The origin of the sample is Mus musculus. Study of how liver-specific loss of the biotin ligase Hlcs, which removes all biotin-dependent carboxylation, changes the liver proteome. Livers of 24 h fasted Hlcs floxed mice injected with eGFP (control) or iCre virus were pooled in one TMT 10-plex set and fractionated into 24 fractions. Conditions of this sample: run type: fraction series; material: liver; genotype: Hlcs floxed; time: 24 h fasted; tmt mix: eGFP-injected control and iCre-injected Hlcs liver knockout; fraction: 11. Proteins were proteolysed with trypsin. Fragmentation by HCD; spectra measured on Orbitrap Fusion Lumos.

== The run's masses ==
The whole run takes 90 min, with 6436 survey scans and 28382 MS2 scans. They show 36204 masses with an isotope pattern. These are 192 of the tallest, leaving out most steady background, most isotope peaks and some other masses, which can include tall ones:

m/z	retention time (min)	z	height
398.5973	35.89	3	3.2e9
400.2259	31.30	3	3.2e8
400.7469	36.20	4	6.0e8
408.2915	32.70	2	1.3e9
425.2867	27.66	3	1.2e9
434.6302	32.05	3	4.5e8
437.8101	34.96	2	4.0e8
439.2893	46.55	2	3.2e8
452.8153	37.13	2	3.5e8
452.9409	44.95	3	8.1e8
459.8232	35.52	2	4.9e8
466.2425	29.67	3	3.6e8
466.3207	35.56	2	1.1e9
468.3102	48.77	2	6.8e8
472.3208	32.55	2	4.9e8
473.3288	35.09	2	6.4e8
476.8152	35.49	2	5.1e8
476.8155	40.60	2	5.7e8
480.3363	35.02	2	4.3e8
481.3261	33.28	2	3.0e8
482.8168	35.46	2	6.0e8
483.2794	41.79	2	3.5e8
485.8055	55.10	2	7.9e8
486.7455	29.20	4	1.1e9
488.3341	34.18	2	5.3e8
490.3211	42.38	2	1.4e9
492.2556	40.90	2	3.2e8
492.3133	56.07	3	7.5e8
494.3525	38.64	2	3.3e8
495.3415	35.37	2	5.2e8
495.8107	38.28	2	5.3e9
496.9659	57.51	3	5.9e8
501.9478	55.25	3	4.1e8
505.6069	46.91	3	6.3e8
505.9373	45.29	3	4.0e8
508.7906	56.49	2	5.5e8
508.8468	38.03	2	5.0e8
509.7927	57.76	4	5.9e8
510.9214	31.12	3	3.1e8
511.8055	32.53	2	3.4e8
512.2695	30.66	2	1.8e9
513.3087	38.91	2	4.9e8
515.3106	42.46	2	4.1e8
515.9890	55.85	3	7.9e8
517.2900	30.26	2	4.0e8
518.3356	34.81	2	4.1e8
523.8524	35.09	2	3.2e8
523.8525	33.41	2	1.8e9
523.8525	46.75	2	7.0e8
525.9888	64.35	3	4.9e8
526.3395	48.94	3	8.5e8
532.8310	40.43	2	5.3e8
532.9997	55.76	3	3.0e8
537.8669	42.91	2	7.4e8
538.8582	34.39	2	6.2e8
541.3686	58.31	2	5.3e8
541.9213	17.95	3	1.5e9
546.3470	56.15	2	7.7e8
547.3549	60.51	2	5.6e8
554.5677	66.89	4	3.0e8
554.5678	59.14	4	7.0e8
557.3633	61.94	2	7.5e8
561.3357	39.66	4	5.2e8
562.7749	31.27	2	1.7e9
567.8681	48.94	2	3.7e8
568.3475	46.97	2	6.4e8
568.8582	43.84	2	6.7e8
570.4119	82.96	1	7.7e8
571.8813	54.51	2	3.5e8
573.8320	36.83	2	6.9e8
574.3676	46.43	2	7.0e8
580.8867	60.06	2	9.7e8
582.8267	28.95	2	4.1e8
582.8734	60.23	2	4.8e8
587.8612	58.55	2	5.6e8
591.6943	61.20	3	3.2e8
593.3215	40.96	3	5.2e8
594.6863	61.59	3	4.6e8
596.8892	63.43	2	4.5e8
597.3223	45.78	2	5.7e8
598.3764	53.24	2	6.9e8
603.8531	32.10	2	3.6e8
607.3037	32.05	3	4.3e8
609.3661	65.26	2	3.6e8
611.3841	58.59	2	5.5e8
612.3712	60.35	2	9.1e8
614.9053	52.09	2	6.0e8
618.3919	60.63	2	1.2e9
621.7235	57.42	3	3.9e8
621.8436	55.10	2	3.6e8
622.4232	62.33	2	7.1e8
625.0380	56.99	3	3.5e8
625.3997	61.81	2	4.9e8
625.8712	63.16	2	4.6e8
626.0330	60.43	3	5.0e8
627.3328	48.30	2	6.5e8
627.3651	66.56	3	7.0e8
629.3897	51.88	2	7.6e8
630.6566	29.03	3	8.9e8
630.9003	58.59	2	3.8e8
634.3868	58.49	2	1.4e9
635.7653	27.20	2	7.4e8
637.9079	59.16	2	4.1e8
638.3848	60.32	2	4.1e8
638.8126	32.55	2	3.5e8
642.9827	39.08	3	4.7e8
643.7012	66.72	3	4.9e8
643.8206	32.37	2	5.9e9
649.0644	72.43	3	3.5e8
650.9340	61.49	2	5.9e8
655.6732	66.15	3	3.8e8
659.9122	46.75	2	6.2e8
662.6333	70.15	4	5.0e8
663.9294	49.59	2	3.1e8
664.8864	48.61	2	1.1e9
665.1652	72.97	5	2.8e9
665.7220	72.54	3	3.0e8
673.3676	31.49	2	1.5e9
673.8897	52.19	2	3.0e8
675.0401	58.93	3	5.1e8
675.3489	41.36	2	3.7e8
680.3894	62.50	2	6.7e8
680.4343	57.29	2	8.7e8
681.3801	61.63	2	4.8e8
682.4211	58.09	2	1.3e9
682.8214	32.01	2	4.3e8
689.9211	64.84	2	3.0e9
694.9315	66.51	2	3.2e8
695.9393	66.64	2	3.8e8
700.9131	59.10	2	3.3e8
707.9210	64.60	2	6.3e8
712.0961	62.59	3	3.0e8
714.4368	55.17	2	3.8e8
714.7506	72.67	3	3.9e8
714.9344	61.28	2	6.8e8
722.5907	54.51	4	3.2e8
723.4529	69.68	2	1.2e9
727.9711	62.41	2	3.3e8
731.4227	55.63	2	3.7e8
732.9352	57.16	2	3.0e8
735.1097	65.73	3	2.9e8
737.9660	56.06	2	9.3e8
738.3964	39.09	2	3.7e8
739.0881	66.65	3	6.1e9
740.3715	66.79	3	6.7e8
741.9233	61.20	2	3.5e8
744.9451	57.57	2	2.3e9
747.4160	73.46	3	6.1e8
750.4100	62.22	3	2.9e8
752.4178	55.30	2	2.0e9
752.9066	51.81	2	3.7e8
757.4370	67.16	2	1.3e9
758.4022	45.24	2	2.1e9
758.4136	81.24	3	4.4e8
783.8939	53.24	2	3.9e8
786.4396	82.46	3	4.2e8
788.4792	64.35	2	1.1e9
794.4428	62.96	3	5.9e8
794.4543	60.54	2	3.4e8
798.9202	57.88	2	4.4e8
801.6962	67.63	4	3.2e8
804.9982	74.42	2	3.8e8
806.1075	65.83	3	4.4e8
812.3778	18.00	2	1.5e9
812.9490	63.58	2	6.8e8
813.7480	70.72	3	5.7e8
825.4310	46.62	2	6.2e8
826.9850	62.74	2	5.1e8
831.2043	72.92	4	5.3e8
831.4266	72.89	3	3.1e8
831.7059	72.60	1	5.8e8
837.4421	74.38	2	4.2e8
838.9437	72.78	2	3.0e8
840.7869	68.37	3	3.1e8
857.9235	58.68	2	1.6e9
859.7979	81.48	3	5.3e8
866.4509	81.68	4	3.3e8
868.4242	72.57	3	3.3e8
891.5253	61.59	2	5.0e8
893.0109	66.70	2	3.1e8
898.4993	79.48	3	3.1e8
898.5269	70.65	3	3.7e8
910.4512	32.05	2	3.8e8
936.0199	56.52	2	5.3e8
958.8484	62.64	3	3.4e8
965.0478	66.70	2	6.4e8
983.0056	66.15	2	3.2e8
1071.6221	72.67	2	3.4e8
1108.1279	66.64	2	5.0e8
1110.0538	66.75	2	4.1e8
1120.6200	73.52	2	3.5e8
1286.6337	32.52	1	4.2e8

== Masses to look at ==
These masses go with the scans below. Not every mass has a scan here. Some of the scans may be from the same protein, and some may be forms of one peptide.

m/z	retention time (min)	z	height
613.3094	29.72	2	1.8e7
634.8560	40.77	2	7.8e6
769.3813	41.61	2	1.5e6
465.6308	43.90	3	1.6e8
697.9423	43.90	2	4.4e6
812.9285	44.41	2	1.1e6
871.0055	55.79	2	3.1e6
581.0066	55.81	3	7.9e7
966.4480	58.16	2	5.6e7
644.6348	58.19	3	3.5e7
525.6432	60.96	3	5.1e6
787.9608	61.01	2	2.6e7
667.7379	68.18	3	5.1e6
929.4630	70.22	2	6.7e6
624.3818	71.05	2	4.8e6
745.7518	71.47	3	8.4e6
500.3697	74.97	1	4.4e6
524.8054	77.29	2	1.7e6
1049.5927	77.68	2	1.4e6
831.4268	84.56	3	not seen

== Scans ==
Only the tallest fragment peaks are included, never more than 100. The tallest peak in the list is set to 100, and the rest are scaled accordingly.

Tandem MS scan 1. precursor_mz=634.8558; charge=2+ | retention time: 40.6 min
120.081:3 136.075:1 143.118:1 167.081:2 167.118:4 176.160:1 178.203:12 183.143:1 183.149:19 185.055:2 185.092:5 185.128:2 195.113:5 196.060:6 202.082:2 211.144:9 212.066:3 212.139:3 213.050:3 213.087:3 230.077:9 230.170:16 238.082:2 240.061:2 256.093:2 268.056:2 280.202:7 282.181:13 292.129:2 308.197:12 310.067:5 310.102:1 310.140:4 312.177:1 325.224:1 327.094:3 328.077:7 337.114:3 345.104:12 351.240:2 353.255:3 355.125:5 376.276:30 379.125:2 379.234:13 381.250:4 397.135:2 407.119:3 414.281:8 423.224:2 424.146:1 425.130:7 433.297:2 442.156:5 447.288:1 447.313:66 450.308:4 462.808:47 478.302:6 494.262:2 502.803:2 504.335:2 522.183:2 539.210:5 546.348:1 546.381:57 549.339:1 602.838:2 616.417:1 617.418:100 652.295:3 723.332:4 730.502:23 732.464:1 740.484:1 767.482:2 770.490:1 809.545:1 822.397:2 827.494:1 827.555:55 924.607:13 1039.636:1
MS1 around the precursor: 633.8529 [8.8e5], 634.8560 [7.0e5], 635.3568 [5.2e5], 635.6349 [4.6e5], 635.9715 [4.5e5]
First choice: DNDPPIAVAK(+229.16) (confidence 99%)
Protein: Protein disulfide-isomerase A4 (Pdia4, P08003)
Marked peaks:
internal-PP-CO 167.118
internal-PI-CO 183.149
internal-DP-CO 185.092
internal-IA 185.128
internal-PP 195.113
a2 202.082
internal-PI 211.144
b2-H2O 212.066
b2-NH3 213.050
internal-DP 213.087
b2 230.077
tag ion 230.170
internal-PIA 282.181
internal-PPI 308.197
internal-DPP 310.140
b3-H2O 327.094
b3-NH3 328.077
b3 345.104
y1 376.276
internal-PPIA 379.234
internal-PIAV 381.250
y6^2+ 414.281
internal-DPPI 423.224
b4-H2O 424.146
b4-NH3 425.130
b4 442.156
y2 447.313
y7^2+ 462.808
internal-PPIAV 478.302
b5-NH3 522.183
b5 539.210
y3 546.381
internal-PPIAVA 549.339
y4 617.418
b6 652.295
b7 723.332
y5 730.502
b8 822.397
y6 827.555
y7 924.607
y8 1039.636

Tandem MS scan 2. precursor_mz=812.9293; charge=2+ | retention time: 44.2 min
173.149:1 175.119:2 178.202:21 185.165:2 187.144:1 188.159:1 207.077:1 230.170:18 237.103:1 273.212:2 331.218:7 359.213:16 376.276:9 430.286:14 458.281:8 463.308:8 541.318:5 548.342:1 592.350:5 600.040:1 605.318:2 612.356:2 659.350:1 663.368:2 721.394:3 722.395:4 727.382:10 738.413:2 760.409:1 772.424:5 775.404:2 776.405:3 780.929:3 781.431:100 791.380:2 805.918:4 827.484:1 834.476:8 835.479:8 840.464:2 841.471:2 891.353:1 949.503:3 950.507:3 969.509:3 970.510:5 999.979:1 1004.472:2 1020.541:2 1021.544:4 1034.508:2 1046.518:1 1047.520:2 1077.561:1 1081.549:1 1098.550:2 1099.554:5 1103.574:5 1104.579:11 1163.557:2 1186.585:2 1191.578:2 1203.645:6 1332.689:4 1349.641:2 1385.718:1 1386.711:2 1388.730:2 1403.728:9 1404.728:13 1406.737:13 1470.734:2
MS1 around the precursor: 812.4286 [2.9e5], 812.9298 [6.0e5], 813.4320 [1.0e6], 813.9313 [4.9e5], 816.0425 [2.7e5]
First choice: (+229.16)-EVM(+15.99)ADLEESK(+229.16) (confidence 99%)
Protein: AMP deaminase 2 (Ampd2, Q9DBT5)
Marked peaks:
tag ion 230.170
a1 331.218
b1 359.213
y1 376.276
a2 430.286
b2 458.281
y2 463.308
b3-CH4SO 541.318
y3 592.350
b3 605.318
b4-CH4SO 612.356
y4 721.394
b5-CH4SO 727.382
p-CH4SO^2+ 780.929
b5 791.380
y5 834.476
y5 M+1 835.479
b6-CH4SO 840.464
y6 949.503
b7-CH4SO 969.509
y7 1020.541
b8-CH4SO 1098.550
y8-CH4SO 1103.574

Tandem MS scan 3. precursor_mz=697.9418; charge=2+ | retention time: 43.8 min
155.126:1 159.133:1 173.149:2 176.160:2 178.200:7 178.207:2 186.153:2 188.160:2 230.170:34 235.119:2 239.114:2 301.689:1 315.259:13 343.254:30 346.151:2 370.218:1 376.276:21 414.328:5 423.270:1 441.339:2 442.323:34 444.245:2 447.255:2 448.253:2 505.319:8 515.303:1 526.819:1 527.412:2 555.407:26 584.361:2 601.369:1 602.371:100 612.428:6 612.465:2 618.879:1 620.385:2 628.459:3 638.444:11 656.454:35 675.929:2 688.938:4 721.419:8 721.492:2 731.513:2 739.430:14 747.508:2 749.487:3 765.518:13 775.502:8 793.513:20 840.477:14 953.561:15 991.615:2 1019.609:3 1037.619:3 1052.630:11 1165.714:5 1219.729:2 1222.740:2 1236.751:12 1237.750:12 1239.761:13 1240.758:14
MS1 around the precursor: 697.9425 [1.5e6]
First choice: (+229.16)-LVLTHPEK(+229.16) (confidence 99%)
Protein: Protein disulfide-isomerase A4 (Pdia4, P08003)
Marked peaks:
tag ion 230.170
internal-HP 235.119
internal-TH 239.114
a1 315.259
b1 343.254
y4^2+ 370.218
y1 376.276
a2 414.328
b2 442.323
y2 505.319
y7^2+ 526.819
a3 527.412
b3 555.407
y3-H2O 584.361
y3 602.371
a4 628.459
b4-H2O 638.444
b4 656.454
p-H2O^2+ 688.938
y4-H2O 721.419
y4 739.430
a5 765.518
b5-H2O 775.502
b5 793.513
y5 840.477
y6 953.561
a7 991.615
b7 1019.609
y7 1052.630

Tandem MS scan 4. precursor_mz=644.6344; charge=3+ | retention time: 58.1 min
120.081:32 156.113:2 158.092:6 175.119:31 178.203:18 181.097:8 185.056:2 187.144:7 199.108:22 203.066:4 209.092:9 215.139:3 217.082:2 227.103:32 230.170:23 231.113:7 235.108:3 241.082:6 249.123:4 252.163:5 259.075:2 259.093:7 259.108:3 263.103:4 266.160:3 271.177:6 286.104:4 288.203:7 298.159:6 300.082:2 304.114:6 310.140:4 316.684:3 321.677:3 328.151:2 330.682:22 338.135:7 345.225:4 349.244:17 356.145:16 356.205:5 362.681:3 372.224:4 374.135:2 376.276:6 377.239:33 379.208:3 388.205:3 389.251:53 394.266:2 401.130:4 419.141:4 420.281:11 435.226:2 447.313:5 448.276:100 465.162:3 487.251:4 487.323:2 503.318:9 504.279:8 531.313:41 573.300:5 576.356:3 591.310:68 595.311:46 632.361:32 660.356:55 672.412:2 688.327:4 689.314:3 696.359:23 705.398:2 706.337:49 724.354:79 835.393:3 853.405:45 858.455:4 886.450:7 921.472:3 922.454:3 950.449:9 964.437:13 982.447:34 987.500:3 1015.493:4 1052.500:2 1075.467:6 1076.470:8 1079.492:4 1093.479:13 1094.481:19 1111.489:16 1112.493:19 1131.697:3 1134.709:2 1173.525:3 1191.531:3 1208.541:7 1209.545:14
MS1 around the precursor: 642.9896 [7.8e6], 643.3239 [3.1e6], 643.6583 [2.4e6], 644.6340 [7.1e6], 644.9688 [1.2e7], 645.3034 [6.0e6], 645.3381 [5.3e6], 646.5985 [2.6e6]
First choice: (+229.16)-FAM(+15.99)EPEEFDSDTLR (confidence 99%)
Protein: Protein disulfide-isomerase A4 (Pdia4, P08003)
Marked peaks:
F immonium 120.081
y1-NH3 158.092
y1 175.119
internal-DS-H2O 185.056
internal-TL-CO 187.144
internal-EP-CO 199.108
internal-DS 203.066
internal-EP-H2O 209.092
internal-TL 215.139
internal-DT 217.082
internal-EP 227.103
tag ion 230.170
internal-FD-CO 235.108
internal-EE-H2O 241.082
internal-EE 259.093
internal-FD 263.103
y2-NH3 271.177
internal-SDT-H2O 286.104
y2 288.203
internal-SDT 304.114
internal-EPE-H2O 338.135
a1 349.244
internal-EPE 356.145
y3-NH3 372.224
internal-M(+15.99)EP 374.135
b1 377.239
y3 389.251
internal-DSDT 419.141
a2 420.281
b2 448.276
internal-FDSD 465.162
y4-NH3 487.251
y4 504.279
b3-CH4SO 531.313
y5-H2O 573.300
y5 591.310
b3 595.311
b4-CH4SO 660.356
y6-H2O 688.327
y6-NH3 689.314
a4 696.359
y6 706.337
b4 724.354
y7-H2O 835.393
y7 853.405
b6-CH4SO 886.450
a6 922.454
b6 950.449
y8-H2O 964.437
y8 982.447
b7-CH4SO 1015.493
b7 1079.492
y9-H2O 1093.479
y9 1111.489
y9 M+1 1112.493
y10 1208.541

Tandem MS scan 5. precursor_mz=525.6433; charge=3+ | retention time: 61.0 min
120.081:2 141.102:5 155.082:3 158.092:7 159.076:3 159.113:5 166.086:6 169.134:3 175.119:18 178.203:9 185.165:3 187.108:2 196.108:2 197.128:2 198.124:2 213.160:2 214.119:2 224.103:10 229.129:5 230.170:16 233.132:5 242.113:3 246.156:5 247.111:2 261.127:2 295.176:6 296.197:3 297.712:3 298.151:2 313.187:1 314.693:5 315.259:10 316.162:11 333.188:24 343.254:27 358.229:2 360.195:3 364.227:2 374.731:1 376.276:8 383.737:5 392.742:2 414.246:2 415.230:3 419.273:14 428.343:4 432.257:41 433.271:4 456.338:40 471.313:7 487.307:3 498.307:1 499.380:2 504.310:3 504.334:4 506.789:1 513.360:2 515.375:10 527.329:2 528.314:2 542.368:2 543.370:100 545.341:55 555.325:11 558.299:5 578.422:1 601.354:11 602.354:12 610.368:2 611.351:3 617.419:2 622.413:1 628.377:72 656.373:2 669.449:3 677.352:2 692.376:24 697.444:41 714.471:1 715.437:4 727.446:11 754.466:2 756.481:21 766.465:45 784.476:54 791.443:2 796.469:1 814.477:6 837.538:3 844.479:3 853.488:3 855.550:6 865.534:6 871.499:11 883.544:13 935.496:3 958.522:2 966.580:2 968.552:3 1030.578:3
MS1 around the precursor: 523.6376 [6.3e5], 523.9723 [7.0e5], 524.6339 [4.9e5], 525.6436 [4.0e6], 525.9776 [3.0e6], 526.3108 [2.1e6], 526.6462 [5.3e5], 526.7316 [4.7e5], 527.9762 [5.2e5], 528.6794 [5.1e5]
First choice: (+229.16)-LLSPGSVM(+15.99)LVSAR (confidence 99%)
Protein: Sepiapterin reductase (Spr, Q64105)
Marked peaks:
internal-PG 155.082
y1-NH3 158.092
internal-SA 159.076
internal-SV-CO 159.113
y1 175.119
internal-LV-CO 185.165
internal-SV 187.108
internal-LV 213.160
internal-SPG-H2O 224.103
y2-NH3 229.129
tag ion 230.170
internal-M(+15.99)L-CO 233.132
internal-SPG 242.113
y2 246.156
internal-VM(+15.99) 247.111
internal-M(+15.99)L 261.127
a1 315.259
y3-NH3 316.162
y3 333.188
b1 343.254
internal-VM(+15.99)L 360.195
y4-H2O 414.246
y4-NH3 415.230
a2 428.343
y4 432.257
b2 456.338
p-CH4SO^3+ 504.310
a3 515.375
y5-H2O 527.329
y5-NH3 528.314
b3 543.370
y5 545.341
b4-H2O 622.413
y6-CH4SO 628.377
a5 669.449
y6 692.376
b5 697.444
y7-CH4SO 727.446
a6 756.481
b6-H2O 766.465
b6 784.476
y7 791.443
y8-CH4SO 814.477
a7 855.550
b7-H2O 865.534
y9-CH4SO 871.499
b7 883.544
y9 935.496
b8-CH4SO 966.580
y10-CH4SO 968.552
b8 1030.578

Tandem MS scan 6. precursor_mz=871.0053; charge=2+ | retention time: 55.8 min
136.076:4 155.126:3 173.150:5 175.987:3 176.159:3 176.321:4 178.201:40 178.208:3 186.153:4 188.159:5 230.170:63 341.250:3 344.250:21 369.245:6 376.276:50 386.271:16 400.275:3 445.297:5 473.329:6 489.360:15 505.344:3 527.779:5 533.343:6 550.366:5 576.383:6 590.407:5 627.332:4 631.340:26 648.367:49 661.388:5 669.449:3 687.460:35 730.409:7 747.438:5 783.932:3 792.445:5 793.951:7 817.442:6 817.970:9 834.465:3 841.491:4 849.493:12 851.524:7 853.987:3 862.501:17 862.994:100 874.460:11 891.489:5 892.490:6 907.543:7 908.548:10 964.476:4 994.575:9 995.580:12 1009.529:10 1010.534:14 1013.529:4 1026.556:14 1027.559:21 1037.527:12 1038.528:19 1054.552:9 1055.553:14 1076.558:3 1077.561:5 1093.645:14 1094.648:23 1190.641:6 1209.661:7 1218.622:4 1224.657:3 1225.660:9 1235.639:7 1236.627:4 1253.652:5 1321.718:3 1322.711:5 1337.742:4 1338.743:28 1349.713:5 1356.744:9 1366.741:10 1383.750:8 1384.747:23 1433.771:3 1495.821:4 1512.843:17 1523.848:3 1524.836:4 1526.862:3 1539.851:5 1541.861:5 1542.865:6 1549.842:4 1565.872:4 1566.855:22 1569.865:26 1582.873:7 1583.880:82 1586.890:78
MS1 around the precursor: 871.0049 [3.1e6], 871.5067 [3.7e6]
First choice: (+229.16)-RFDVSGYPTLK(+229.16) (confidence 99%)
Protein: Protein disulfide-isomerase A4 (Pdia4, P08003)
Marked peaks:
Y immonium 136.076
tag ion 230.170
y1 376.276
b1 386.271
y2 489.360
a2 505.344
b7^2+ 527.779
b2 533.343
y3 590.407
b3-NH3 631.340
b3 648.367
y4-H2O 669.449
y4 687.460
b4-NH3 730.409
b4 747.438
b5-NH3 817.442
b5 834.465
p-NH3^2+ 862.501
b6-NH3 874.460
b6 891.489
b6 M+1 892.490
y6 907.543
y7 994.575
a7 1026.556
b7-NH3 1037.527
b7 1054.552
y8 1093.645
y10-H2O 1337.742

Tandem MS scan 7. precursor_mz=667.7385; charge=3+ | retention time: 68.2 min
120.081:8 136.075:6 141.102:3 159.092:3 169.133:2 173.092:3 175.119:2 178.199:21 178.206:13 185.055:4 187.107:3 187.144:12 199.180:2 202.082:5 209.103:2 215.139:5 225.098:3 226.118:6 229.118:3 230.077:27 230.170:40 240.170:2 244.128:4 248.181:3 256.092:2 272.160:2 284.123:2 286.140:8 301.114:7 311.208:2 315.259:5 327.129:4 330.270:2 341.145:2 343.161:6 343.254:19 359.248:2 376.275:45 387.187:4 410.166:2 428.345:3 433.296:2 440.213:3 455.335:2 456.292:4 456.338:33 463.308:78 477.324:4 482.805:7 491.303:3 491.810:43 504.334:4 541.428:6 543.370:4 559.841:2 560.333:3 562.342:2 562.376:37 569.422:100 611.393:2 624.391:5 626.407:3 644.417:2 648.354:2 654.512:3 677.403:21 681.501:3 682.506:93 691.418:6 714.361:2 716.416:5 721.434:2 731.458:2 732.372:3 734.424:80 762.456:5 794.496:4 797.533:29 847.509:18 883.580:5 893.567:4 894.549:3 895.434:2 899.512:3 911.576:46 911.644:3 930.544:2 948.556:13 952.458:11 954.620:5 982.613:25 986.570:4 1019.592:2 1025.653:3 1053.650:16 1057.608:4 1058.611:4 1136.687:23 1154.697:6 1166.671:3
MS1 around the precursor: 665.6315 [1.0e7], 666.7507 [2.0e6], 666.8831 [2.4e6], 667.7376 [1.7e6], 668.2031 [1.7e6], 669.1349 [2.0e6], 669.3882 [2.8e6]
First choice: (+229.16)-LLLIN(+0.98)NAATLGDVSK(+229.16) (confidence 98%)
Protein: Sepiapterin reductase (Spr, Q64105)
Marked peaks:
internal-AT 173.092
internal-VS 187.107
internal-TL-CO 187.144
internal-N(+0.98)N-CO 202.082
internal-TL 215.139
internal-AAT-H2O 226.118
internal-IN(+0.98) 229.118
internal-N(+0.98)N 230.077
tag ion 230.170
internal-AAT 244.128
internal-TLG 272.160
internal-LGD 286.140
internal-N(+0.98)NA 301.114
a1 315.259
internal-IN(+0.98)N 343.161
b1 343.254
y1-NH3 359.248
y1 376.275
internal-TLGD 387.187
a2 428.345
b2 456.338
y2 463.308
a3 541.428
y3 562.376
b3 569.422
a4 654.512
y4 677.403
b4 682.506
y5-H2O 716.416
y5 734.424
b5 797.533
y6 847.509
a6 883.580
b6-H2O 893.567
b6-NH3 894.549
b6 911.576
y7-H2O 930.544
y7 948.556
a7 954.620
b7 982.613
y8 1019.592
a8 1025.653
b8 1053.650
b9-H2O 1136.687
b9 1154.697

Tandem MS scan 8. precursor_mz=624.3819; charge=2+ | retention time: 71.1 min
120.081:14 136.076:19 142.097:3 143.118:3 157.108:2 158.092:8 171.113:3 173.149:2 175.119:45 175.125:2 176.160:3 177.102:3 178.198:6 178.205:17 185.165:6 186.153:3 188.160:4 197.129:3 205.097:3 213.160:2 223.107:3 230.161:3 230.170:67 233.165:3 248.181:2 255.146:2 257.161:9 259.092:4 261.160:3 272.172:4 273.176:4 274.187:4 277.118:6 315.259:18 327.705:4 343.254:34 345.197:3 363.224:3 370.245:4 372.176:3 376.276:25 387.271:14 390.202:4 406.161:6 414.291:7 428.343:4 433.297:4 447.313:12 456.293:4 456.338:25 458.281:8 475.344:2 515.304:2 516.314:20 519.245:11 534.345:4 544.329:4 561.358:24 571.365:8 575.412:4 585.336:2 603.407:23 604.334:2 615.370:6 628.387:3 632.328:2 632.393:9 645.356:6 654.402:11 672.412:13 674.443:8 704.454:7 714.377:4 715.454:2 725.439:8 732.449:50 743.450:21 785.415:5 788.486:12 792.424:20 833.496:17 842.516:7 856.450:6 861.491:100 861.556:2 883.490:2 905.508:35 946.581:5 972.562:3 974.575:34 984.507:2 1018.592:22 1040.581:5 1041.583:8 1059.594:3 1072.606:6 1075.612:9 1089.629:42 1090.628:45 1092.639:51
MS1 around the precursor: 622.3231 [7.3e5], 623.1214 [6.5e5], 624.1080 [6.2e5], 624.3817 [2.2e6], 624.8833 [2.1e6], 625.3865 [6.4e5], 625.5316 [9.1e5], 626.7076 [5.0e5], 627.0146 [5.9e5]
First choice: (+229.16)-LLFEELVR (confidence 99%)
Protein: a variant or close relative of Pyruvate kinase PKM (Pkm, P52480)
Marked peaks:
F immonium 120.081
y1-H2O 157.108
y1-NH3 158.092
y1 175.119
internal-LV-CO 185.165
internal-LV 213.160
tag ion 230.170
internal-LF-CO 233.165
y2-NH3 257.161
internal-EE 259.092
internal-LF 261.160
y2 274.187
internal-FE 277.118
a1 315.259
b1 343.254
y3-NH3 370.245
internal-EEL 372.176
y3 387.271
internal-LFE 390.202
internal-FEE 406.161
a2 428.343
b2 456.338
y4 516.314
internal-LFEE 519.245
a3 575.412
b3 603.407
p-H2O^2+ 615.370
y5 645.356
a4 704.454
b4 732.449
y6 792.424
a5 833.496
b5 861.491
y7 905.508
a6 946.581
b6 974.575
Probably co-isolated: (+229.16)-LAFLNVQAAEEALPR, 3+, precursor 624.36. Ions: y2 272.172, b2 414.291, y4 456.293, b3 561.358, y5 585.336, b4 674.443, y6 714.377, y7 785.415, b5 788.486, y8 856.450, y9 984.507

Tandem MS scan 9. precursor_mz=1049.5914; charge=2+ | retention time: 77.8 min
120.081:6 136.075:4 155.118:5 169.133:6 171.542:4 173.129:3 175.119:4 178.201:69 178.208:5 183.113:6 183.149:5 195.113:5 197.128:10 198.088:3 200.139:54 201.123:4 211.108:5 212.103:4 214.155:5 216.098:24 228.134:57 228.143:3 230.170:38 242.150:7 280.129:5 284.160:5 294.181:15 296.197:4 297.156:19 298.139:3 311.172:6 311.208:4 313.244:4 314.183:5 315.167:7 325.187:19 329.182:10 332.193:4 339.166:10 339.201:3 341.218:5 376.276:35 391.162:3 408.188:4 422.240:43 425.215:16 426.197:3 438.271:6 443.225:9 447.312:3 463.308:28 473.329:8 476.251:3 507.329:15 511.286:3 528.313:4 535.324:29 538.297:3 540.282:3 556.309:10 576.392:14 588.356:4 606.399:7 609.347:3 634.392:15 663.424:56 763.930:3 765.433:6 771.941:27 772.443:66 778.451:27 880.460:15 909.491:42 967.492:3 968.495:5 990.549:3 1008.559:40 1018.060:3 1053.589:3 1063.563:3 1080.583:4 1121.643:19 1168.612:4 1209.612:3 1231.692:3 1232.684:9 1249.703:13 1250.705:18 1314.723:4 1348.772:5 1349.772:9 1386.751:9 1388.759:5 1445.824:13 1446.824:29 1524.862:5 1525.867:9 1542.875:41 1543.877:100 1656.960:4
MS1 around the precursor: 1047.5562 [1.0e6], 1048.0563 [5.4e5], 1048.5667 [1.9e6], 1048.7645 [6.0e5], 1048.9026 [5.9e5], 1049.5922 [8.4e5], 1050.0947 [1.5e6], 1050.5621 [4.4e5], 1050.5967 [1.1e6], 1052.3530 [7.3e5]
First choice: NLSQLPPVQIVMDSLSK(+229.16) (confidence 99%)
Protein: Hydroxyacid-oxoacid transhydrogenase, mitochondrial (Adhfe1, Q8R0N6)
Marked peaks:
internal-PV-CO 169.133
internal-LS-CO 173.129
internal-LS-H2O 183.113
internal-PP 195.113
internal-PV 197.128
internal-SQ-H2O 198.088
a2 200.139
internal-LS 201.123
b2-NH3 211.108
internal-QL-CO 214.155
internal-SQ 216.098
b2 228.134
tag ion 230.170
internal-QL 242.150
internal-PPV 294.181
b3-H2O 297.156
b3-NH3 298.139
internal-LSQ-H2O 311.172
b3 315.167
internal-PVQ 325.187
internal-LSQ 329.182
internal-QLP 339.201
internal-VQI 341.218
y1 376.276
internal-PPVQ 422.240
b4-H2O 425.215
b4-NH3 426.197
internal-PVQI 438.271
b4 443.225
y2 463.308
a5 528.313
internal-PPVQI 535.324
b5-H2O 538.297
b5 556.309
y3 576.392
internal-PPVQIV 634.392
y4 663.424
y12^2+ 771.941
y5 778.451
y6 909.491
y7-H2O 990.549
y7 1008.559
y8 1121.643
y9-H2O 1231.692
y9-NH3 1232.684
y9 1249.703
y9 M+1 1250.705
y10 1348.772
y10 M+1 1349.772
y11 1445.824
y12-H2O 1524.862
y12 1542.875

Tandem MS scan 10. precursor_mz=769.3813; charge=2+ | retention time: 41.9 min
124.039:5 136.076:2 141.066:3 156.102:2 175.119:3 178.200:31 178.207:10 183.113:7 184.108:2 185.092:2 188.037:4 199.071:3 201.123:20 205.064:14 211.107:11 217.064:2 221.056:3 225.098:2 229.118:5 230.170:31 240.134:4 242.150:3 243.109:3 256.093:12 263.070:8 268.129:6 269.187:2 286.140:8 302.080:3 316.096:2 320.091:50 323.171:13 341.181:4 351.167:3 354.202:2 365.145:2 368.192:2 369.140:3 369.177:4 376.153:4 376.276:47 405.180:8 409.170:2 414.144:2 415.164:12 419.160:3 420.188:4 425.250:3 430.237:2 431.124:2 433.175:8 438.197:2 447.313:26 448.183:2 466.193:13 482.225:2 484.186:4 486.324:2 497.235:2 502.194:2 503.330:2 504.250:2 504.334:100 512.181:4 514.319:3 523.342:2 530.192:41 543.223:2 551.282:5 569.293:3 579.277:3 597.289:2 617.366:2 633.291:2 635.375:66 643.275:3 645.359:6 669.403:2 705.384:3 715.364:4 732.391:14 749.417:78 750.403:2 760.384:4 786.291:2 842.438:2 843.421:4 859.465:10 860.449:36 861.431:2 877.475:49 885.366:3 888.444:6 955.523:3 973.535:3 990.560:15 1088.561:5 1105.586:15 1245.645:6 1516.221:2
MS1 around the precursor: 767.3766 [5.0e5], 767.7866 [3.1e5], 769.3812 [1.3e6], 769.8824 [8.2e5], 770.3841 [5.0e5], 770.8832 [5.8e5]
First choice: EVGM(+15.99)DLQNMGAK(+229.16) (confidence 99%)
Protein: Hydroxyacid-oxoacid transhydrogenase, mitochondrial (Adhfe1, Q8R0N6)
Marked peaks:
a2 201.123
internal-GM(+15.99) 205.064
b2-H2O 211.107
b2 229.118
tag ion 230.170
internal-LQ 242.150
internal-QN 243.109
internal-M(+15.99)D 263.070
b3-H2O 268.129
b3 286.140
internal-GM(+15.99)D 320.091
b4-CH4SO 369.177
internal-M(+15.99)DL 376.153
y1 376.276
a4 405.180
b4-H2O 415.164
internal-VGM(+15.99)D 419.160
b4 433.175
y2 447.313
y3-H2O 486.324
y3 504.334
b5-H2O 530.192
b6-CH4SO 597.289
y4-H2O 617.366
y4 635.375
b6-H2O 643.275
y5-NH3 732.391
y5 749.417
y6-NH3 860.449
y6 877.475
y7-NH3 973.535
y7 990.560
y8-NH3 1088.561
y8 1105.586
y10-CH4SO 1245.645

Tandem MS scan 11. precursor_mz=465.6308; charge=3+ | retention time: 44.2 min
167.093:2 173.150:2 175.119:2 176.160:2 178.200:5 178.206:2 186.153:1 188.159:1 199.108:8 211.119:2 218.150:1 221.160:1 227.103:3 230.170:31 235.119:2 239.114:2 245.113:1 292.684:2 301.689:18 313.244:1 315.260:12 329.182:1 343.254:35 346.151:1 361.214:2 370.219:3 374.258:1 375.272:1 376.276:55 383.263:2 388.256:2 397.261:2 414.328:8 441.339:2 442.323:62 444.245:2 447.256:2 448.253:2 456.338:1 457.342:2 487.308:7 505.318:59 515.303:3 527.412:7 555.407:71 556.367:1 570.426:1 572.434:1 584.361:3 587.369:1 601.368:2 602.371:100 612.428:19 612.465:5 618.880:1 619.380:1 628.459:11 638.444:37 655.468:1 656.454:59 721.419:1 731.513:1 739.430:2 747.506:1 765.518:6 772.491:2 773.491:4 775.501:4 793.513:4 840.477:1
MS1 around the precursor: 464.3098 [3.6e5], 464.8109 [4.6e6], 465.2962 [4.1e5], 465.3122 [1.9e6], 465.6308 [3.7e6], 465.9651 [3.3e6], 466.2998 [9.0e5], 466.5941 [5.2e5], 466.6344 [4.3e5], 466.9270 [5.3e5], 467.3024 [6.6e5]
Same neutral mass as scan 3, in a different charge state and at about the same time. The peaks in common include scan 3's b4, b5, y1, y2, y3, y4, y4^2+ and y5.
First choice: (+229.16)-LVLTHPEK(+229.16) (confidence 99%)
Protein: Protein disulfide-isomerase A4 (Pdia4, P08003)
Marked peaks:
internal-PE-CO 199.108
internal-TH-CO 211.119
internal-PE 227.103
tag ion 230.170
internal-HP 235.119
internal-TH 239.114
y3-H2O^2+ 292.684
y3^2+ 301.689
a1 315.260
b1 343.254
y4-H2O^2+ 361.214
y4^2+ 370.219
y1 376.276
b5-H2O^2+ 388.256
b5^2+ 397.261
a2 414.328
b2 442.323
y2-H2O 487.308
y2 505.318
a3 527.412
b3 555.407
y3-H2O 584.361
y3 602.371
a4 628.459
b4-H2O 638.444
b4 656.454
y4-H2O 721.419
y4 739.430
a5 765.518
b5-H2O 775.501
b5 793.513
y5 840.477

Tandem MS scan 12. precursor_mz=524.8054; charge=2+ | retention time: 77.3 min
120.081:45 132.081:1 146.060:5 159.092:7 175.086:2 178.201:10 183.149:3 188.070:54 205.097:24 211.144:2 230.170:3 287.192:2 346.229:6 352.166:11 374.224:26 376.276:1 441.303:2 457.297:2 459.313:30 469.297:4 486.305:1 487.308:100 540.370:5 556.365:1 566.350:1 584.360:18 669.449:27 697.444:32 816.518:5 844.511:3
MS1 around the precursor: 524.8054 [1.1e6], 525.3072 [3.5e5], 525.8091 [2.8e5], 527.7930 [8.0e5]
First choice: (+229.16)-GSIPIFW (confidence 99%)
Protein: Phosphatidylinositol-3-phosphatase SAC1 (Sacm1l, Q9EP69)
Marked peaks:
F immonium 120.081
W immonium 159.092
internal-IP-CO 183.149
y1 205.097
internal-IP 211.144
tag ion 230.170
b1 287.192
a2 346.229
y2 352.166
b2 374.224
a3 459.313
b3-H2O 469.297
b3 487.308
a4 556.365
b4-H2O 566.350
b4 584.360
a5 669.449
b5 697.444
a6 816.518
b6 844.511

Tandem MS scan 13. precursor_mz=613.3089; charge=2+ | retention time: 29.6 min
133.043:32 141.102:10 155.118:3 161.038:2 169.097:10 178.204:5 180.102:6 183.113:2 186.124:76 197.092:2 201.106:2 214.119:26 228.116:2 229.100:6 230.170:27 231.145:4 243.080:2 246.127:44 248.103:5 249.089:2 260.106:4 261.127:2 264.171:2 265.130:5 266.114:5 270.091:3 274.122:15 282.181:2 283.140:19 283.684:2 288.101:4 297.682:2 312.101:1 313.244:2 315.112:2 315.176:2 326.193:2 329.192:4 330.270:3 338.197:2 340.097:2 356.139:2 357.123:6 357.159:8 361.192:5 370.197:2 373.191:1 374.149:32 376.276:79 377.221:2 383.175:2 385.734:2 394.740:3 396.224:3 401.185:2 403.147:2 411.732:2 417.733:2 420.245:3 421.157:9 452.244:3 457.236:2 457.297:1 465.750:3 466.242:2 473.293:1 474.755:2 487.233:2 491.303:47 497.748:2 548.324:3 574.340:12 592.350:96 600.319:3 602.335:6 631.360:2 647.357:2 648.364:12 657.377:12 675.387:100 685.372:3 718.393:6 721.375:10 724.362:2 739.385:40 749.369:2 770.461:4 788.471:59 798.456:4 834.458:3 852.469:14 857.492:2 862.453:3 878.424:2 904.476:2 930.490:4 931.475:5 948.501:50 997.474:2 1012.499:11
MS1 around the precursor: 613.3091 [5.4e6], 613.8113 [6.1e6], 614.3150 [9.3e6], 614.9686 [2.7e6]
First choice: NVC(+57.02)LM(+15.99)TDK(+229.16) (confidence 99%)
Protein: Hydroxyacid-oxoacid transhydrogenase, mitochondrial (Adhfe1, Q8R0N6)
Marked peaks:
C(cam) immonium 133.043
a2 186.124
b2-NH3 197.092
b2 214.119
tag ion 230.170
internal-C(+57.02)L-CO 246.127
internal-M(+15.99)T 249.089
internal-VC(+57.02) 260.106
internal-LM(+15.99) 261.127
internal-C(+57.02)L 274.122
y4-CH4SO^2+ 338.197
b3-H2O 356.139
b3-NH3 357.123
y4-H2O^2+ 361.192
y4^2+ 370.197
internal-VC(+57.02)L 373.191
b3 374.149
y1 376.276
y5-H2O^2+ 417.733
internal-C(+57.02)LM(+15.99) 421.157
y2-H2O 473.293
b4 487.233
y2 491.303
y6-H2O^2+ 497.748
y3-H2O 574.340
y3 592.350
y4-CH4SO 675.387
y4-H2O 721.375
y4 739.385
y5-CH4SO 788.471
y5-H2O 834.458
y5 852.469
y6-CH4SO 948.501
y6 1012.499

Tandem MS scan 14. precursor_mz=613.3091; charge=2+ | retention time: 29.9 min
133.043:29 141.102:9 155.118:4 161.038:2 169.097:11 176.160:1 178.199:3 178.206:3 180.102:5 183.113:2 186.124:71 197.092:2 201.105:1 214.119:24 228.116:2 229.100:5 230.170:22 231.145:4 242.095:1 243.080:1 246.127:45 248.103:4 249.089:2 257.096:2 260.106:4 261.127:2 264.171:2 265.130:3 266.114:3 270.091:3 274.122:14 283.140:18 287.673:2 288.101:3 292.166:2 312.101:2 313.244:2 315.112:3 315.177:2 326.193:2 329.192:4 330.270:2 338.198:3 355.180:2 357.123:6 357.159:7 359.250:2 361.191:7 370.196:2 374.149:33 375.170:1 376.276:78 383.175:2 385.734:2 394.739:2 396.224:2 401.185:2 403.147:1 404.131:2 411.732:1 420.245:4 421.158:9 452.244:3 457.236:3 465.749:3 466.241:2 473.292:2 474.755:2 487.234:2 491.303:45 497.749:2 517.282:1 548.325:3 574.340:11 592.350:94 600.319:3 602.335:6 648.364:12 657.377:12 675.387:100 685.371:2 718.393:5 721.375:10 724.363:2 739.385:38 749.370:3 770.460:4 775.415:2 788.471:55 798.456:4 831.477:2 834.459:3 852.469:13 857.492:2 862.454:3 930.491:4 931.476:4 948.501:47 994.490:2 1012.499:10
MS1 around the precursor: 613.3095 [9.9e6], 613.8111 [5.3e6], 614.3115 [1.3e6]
Same precursor as scan 13 and at about the same time. Recurring here: scan 13's b4, y1, y2, y3, y4, y4^2+, y5 and y6.
First choice: NVC(+57.02)LM(+15.99)TDK(+229.16) (confidence 99%)
Protein: Hydroxyacid-oxoacid transhydrogenase, mitochondrial (Adhfe1, Q8R0N6)
Marked peaks:
C(cam) immonium 133.043
a2 186.124
b2-NH3 197.092
b2 214.119
tag ion 230.170
internal-C(+57.02)L-CO 246.127
internal-M(+15.99)T 249.089
internal-VC(+57.02) 260.106
internal-LM(+15.99) 261.127
internal-C(+57.02)L 274.122
y4-CH4SO^2+ 338.198
b3-NH3 357.123
y1-NH3 359.250
y4-H2O^2+ 361.191
y4^2+ 370.196
b3 374.149
y1 376.276
internal-C(+57.02)LM(+15.99) 421.158
y2-H2O 473.292
b4 487.234
y2 491.303
y6-H2O^2+ 497.749
y3-H2O 574.340
y3 592.350
y4-CH4SO 675.387
y4-H2O 721.375
y4 739.385
y5-CH4SO 788.471
y5-H2O 834.459
y5 852.469
y6-CH4SO 948.501
y6-H2O 994.490
y6 1012.499

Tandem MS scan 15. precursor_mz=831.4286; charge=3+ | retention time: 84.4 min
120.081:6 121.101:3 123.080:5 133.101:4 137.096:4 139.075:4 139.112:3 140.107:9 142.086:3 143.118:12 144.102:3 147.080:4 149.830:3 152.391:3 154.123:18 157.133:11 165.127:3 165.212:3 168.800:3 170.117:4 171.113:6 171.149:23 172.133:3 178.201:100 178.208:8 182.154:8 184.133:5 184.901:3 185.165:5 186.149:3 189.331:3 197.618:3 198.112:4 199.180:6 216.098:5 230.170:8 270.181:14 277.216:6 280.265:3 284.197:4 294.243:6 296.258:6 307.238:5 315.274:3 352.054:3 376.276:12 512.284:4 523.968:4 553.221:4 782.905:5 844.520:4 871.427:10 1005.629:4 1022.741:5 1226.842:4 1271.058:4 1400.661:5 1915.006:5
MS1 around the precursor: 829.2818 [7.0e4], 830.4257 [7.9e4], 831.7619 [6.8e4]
First choice: no confident match

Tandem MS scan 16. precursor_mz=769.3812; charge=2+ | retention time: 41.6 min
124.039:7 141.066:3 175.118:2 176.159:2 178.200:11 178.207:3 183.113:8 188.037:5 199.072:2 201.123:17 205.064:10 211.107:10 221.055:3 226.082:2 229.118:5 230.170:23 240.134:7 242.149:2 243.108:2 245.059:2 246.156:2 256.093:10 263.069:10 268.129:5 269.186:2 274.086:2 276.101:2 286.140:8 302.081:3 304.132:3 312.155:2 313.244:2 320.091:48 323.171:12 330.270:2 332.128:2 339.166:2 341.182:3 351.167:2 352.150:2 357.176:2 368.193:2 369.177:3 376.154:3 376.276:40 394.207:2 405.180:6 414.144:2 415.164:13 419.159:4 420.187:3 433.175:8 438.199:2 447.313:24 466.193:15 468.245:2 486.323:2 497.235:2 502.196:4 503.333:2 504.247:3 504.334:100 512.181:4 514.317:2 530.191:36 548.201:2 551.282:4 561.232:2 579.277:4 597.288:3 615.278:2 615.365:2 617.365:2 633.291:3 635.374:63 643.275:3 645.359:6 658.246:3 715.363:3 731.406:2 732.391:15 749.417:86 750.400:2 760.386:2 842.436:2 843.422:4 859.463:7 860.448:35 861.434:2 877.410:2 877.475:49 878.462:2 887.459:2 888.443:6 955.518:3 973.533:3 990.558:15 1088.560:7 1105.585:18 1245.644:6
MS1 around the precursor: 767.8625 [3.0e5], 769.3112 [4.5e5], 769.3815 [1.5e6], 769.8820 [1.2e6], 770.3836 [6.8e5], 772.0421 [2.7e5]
Same precursor as scan 10 and at about the same time. Shared peaks include scan 10's y1, y2, y3, y4, y5, y6, y7 and y8.
First choice: EVGM(+15.99)DLQNMGAK(+229.16) (confidence 99%)
Protein: Hydroxyacid-oxoacid transhydrogenase, mitochondrial (Adhfe1, Q8R0N6)
Marked peaks:
a2 201.123
internal-GM(+15.99) 205.064
b2-H2O 211.107
b2 229.118
tag ion 230.170
internal-LQ 242.149
internal-QN 243.108
internal-M(+15.99)D 263.069
b3-H2O 268.129
b3 286.140
internal-VGM(+15.99) 304.132
internal-GM(+15.99)D 320.091
internal-DLQ 357.176
b4-CH4SO 369.177
internal-M(+15.99)DL 376.154
y1 376.276
a4 405.180
b4-H2O 415.164
internal-VGM(+15.99)D 419.159
b4 433.175
y2 447.313
y3-H2O 486.323
y3 504.334
b5-H2O 530.191
b5 548.201
b6-CH4SO 597.288
y4-H2O 617.365
y4 635.374
b6-H2O 643.275
y5-NH3 732.391
y5 749.417
y6-NH3 860.448
y6 877.475
y7-NH3 973.533
y7 990.558
y8-NH3 1088.560
y8 1105.585
y10-CH4SO 1245.644

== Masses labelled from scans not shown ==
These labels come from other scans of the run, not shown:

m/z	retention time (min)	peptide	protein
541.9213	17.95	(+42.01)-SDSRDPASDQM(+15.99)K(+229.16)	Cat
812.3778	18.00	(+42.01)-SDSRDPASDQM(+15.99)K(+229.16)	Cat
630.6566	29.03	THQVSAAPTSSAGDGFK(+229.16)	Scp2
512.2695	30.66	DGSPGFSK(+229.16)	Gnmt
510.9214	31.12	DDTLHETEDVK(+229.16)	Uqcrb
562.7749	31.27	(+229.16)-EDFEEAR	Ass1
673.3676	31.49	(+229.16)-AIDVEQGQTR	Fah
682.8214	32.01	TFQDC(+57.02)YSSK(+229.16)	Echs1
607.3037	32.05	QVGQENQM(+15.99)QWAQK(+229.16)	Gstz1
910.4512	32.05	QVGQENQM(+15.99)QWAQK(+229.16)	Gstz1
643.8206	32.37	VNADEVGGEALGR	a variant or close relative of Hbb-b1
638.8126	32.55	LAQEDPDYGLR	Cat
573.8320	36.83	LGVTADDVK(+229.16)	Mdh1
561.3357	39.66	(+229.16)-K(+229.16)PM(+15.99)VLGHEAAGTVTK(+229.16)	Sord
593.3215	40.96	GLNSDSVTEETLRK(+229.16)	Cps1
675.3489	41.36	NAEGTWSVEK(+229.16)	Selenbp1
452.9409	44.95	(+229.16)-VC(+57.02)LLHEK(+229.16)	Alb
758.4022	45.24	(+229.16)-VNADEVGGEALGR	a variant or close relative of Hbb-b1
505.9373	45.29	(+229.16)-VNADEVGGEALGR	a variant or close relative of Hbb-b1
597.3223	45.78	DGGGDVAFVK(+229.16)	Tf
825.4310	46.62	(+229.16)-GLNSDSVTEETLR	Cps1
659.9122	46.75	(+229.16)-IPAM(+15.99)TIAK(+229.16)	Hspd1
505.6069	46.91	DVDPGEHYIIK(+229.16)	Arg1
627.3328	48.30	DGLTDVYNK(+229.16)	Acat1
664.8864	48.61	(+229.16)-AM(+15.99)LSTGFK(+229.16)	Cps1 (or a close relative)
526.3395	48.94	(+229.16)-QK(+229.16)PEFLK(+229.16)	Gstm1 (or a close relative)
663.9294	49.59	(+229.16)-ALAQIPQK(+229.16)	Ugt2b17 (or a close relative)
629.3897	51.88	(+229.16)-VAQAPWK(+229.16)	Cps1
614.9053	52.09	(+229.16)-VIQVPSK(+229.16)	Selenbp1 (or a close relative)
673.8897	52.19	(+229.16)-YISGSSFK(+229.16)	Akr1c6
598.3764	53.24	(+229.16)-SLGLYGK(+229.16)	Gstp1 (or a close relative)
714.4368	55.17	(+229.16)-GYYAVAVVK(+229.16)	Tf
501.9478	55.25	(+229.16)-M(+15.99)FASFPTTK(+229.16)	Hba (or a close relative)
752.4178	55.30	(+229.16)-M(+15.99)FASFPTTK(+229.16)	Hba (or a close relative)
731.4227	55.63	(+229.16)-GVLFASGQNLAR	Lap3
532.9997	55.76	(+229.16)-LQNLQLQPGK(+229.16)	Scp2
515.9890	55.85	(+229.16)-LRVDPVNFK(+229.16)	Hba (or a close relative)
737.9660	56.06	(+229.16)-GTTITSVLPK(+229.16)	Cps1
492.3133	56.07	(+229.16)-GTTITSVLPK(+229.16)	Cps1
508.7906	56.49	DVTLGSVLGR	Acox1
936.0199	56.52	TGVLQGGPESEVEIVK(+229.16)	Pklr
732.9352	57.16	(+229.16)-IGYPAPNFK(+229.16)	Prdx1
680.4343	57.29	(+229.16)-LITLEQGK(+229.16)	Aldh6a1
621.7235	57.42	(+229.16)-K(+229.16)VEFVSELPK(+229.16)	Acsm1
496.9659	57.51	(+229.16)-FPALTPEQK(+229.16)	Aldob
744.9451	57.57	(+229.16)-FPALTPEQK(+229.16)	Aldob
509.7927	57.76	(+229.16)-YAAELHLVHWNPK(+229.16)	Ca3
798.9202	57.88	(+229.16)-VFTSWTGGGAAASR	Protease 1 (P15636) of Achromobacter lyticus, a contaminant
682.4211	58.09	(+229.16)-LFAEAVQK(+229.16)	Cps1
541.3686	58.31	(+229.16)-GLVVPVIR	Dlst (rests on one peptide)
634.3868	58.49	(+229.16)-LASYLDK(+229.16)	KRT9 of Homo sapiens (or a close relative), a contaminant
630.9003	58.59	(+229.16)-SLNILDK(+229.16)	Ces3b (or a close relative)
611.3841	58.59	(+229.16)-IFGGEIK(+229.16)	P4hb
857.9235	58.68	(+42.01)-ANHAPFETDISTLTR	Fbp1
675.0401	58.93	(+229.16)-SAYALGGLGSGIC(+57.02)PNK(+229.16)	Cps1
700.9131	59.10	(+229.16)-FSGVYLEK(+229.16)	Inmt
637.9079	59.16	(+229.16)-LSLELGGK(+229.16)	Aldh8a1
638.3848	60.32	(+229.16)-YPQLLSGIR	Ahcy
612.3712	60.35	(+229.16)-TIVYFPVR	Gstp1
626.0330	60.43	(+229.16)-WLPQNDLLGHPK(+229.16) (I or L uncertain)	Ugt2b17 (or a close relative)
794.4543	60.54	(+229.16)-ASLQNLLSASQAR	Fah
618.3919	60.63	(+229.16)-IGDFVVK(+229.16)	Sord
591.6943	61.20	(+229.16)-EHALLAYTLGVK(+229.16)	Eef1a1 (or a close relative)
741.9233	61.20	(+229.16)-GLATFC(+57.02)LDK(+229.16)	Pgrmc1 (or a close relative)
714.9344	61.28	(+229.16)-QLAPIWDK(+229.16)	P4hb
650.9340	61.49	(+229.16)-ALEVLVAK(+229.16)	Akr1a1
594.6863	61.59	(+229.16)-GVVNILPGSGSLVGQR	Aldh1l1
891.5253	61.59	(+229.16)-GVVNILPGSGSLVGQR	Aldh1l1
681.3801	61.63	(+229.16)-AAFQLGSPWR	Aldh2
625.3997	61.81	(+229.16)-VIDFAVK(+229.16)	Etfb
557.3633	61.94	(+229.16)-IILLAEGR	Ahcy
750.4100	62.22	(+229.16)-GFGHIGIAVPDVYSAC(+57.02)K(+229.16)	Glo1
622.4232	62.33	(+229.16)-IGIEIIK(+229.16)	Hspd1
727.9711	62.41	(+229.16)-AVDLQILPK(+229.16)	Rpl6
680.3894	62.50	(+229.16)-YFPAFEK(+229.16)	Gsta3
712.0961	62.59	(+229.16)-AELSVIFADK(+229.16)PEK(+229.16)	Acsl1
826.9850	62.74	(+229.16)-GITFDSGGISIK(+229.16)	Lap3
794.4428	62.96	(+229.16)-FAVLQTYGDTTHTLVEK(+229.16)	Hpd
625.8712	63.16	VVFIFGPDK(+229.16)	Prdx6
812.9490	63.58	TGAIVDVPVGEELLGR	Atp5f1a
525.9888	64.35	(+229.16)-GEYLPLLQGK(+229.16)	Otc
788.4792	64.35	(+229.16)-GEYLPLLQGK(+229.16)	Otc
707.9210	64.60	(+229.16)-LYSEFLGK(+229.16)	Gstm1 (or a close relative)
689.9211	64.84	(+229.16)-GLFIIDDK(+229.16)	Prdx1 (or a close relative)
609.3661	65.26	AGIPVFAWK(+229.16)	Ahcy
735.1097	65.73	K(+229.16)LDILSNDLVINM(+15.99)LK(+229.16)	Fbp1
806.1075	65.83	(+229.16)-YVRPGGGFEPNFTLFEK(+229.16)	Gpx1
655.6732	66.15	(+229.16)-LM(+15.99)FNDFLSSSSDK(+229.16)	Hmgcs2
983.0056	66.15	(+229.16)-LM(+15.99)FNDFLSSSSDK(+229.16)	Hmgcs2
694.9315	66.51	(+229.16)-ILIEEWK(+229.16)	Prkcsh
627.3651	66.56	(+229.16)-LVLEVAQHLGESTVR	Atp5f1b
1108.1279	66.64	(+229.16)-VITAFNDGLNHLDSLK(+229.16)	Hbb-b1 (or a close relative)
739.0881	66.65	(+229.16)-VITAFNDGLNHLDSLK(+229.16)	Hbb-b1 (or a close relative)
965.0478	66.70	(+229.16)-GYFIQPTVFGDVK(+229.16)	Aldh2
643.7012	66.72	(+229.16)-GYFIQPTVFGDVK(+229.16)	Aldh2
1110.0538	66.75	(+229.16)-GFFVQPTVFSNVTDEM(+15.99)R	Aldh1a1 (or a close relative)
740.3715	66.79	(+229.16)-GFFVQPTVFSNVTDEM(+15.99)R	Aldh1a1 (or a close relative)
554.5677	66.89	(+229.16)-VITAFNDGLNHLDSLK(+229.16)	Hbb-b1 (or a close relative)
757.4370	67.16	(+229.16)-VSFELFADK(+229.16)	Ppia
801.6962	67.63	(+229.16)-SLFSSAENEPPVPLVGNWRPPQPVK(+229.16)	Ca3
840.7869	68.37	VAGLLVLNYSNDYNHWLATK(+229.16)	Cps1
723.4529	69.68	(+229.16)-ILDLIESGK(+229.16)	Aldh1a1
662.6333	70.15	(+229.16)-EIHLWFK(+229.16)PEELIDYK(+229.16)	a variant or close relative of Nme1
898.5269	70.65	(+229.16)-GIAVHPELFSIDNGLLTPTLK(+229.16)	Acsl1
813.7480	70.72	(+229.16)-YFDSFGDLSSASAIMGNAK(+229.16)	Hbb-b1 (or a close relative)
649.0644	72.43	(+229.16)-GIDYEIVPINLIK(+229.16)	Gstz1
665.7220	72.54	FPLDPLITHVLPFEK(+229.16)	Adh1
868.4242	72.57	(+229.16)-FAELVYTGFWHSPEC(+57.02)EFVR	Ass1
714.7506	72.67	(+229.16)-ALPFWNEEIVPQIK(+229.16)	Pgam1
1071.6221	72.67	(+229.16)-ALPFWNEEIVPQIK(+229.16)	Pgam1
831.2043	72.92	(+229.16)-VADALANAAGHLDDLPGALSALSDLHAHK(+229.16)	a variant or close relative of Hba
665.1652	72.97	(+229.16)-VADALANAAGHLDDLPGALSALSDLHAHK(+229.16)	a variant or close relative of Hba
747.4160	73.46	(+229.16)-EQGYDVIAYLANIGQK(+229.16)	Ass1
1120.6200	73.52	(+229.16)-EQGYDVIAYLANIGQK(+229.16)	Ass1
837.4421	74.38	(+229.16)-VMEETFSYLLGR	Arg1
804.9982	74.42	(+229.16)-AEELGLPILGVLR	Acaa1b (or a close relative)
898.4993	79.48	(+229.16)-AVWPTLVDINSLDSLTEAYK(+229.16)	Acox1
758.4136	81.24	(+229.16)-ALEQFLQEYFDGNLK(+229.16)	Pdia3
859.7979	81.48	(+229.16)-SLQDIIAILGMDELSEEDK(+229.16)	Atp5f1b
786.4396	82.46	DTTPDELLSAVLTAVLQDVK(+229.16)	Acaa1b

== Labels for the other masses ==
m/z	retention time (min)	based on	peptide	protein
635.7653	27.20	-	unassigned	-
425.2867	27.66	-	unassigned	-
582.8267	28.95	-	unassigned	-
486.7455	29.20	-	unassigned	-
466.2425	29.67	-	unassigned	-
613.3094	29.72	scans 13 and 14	NVC(+57.02)LM(+15.99)TDK(+229.16)	Adhfe1
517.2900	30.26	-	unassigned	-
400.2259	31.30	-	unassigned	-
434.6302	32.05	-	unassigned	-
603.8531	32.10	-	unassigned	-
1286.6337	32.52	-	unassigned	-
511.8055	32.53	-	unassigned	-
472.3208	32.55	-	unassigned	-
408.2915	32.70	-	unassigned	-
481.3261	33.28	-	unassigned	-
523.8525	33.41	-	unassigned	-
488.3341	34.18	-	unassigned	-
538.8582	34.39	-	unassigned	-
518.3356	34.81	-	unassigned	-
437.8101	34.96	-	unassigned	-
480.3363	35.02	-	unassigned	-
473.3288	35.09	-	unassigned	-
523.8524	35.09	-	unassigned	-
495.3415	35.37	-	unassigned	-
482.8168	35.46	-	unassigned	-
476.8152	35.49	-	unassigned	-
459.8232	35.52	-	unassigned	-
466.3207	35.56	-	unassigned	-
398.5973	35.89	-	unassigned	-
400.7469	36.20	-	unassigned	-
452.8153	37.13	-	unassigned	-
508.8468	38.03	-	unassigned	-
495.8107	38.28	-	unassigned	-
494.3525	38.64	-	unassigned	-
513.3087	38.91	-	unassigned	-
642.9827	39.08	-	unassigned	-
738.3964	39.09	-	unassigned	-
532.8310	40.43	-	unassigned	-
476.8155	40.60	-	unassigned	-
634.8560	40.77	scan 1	DNDPPIAVAK(+229.16)	Pdia4
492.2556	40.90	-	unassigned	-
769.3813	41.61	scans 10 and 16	EVGM(+15.99)DLQNMGAK(+229.16)	Adhfe1
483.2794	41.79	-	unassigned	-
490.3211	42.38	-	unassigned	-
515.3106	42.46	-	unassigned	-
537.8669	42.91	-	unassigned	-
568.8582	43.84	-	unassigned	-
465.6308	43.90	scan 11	(+229.16)-LVLTHPEK(+229.16)	Pdia4
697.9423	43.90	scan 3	(+229.16)-LVLTHPEK(+229.16)	Pdia4
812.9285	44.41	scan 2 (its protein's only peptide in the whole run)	(+229.16)-EVM(+15.99)ADLEESK(+229.16)	Ampd2 (rests on one peptide)
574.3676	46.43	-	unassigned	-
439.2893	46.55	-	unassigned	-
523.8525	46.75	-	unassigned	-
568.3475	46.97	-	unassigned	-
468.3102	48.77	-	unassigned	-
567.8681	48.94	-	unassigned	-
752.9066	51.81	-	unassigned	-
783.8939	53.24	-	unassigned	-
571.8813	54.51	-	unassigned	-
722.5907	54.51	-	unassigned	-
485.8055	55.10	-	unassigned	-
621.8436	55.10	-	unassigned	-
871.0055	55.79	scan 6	(+229.16)-RFDVSGYPTLK(+229.16)	Pdia4
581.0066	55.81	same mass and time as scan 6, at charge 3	(+229.16)-RFDVSGYPTLK(+229.16)	Pdia4
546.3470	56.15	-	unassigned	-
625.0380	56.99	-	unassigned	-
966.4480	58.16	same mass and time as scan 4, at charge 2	(+229.16)-FAM(+15.99)EPEEFDSDTLR	Pdia4
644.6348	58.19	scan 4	(+229.16)-FAM(+15.99)EPEEFDSDTLR	Pdia4
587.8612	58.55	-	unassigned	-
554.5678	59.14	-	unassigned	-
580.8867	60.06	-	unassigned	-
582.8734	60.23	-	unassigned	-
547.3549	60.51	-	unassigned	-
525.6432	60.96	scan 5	(+229.16)-LLSPGSVM(+15.99)LVSAR	Spr
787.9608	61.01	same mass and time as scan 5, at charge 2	(+229.16)-LLSPGSVM(+15.99)LVSAR	Spr
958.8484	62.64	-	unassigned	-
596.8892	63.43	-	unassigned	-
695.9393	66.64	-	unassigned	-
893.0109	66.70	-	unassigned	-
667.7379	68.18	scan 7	(+229.16)-LLLIN(+0.98)NAATLGDVSK(+229.16)	Spr
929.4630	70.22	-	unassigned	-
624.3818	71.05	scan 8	(+229.16)-LLFEELVR	a variant or close relative of Pkm
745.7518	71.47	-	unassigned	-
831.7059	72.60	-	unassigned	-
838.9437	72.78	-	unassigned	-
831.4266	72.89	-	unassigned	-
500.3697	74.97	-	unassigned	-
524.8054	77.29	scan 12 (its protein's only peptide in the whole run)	(+229.16)-GSIPIFW	Sacm1l (rests on one peptide)
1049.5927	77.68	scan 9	NLSQLPPVQIVMDSLSK(+229.16)	Adhfe1
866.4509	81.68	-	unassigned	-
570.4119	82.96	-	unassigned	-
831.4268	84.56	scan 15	unassigned	-

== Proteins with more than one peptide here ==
- Scans 1, 3, 4, 6 and 11: 4 peptides of Protein disulfide-isomerase A4 (Pdia4, P08003). These scans cover residues 103-112, 239-249, 348-355 and 479-492 of its 638 residues.
- Scans 5 and 7: 2 peptides of Sepiapterin reductase (Spr, Q64105). These scans cover residues 31-43 and 96-110 of its 261 residues.
- Scans 9, 10, 13, 14 and 16: 3 peptides of Hydroxyacid-oxoacid transhydrogenase, mitochondrial (Adhfe1, Q8R0N6). These scans cover residues 61-97 of its 465 residues.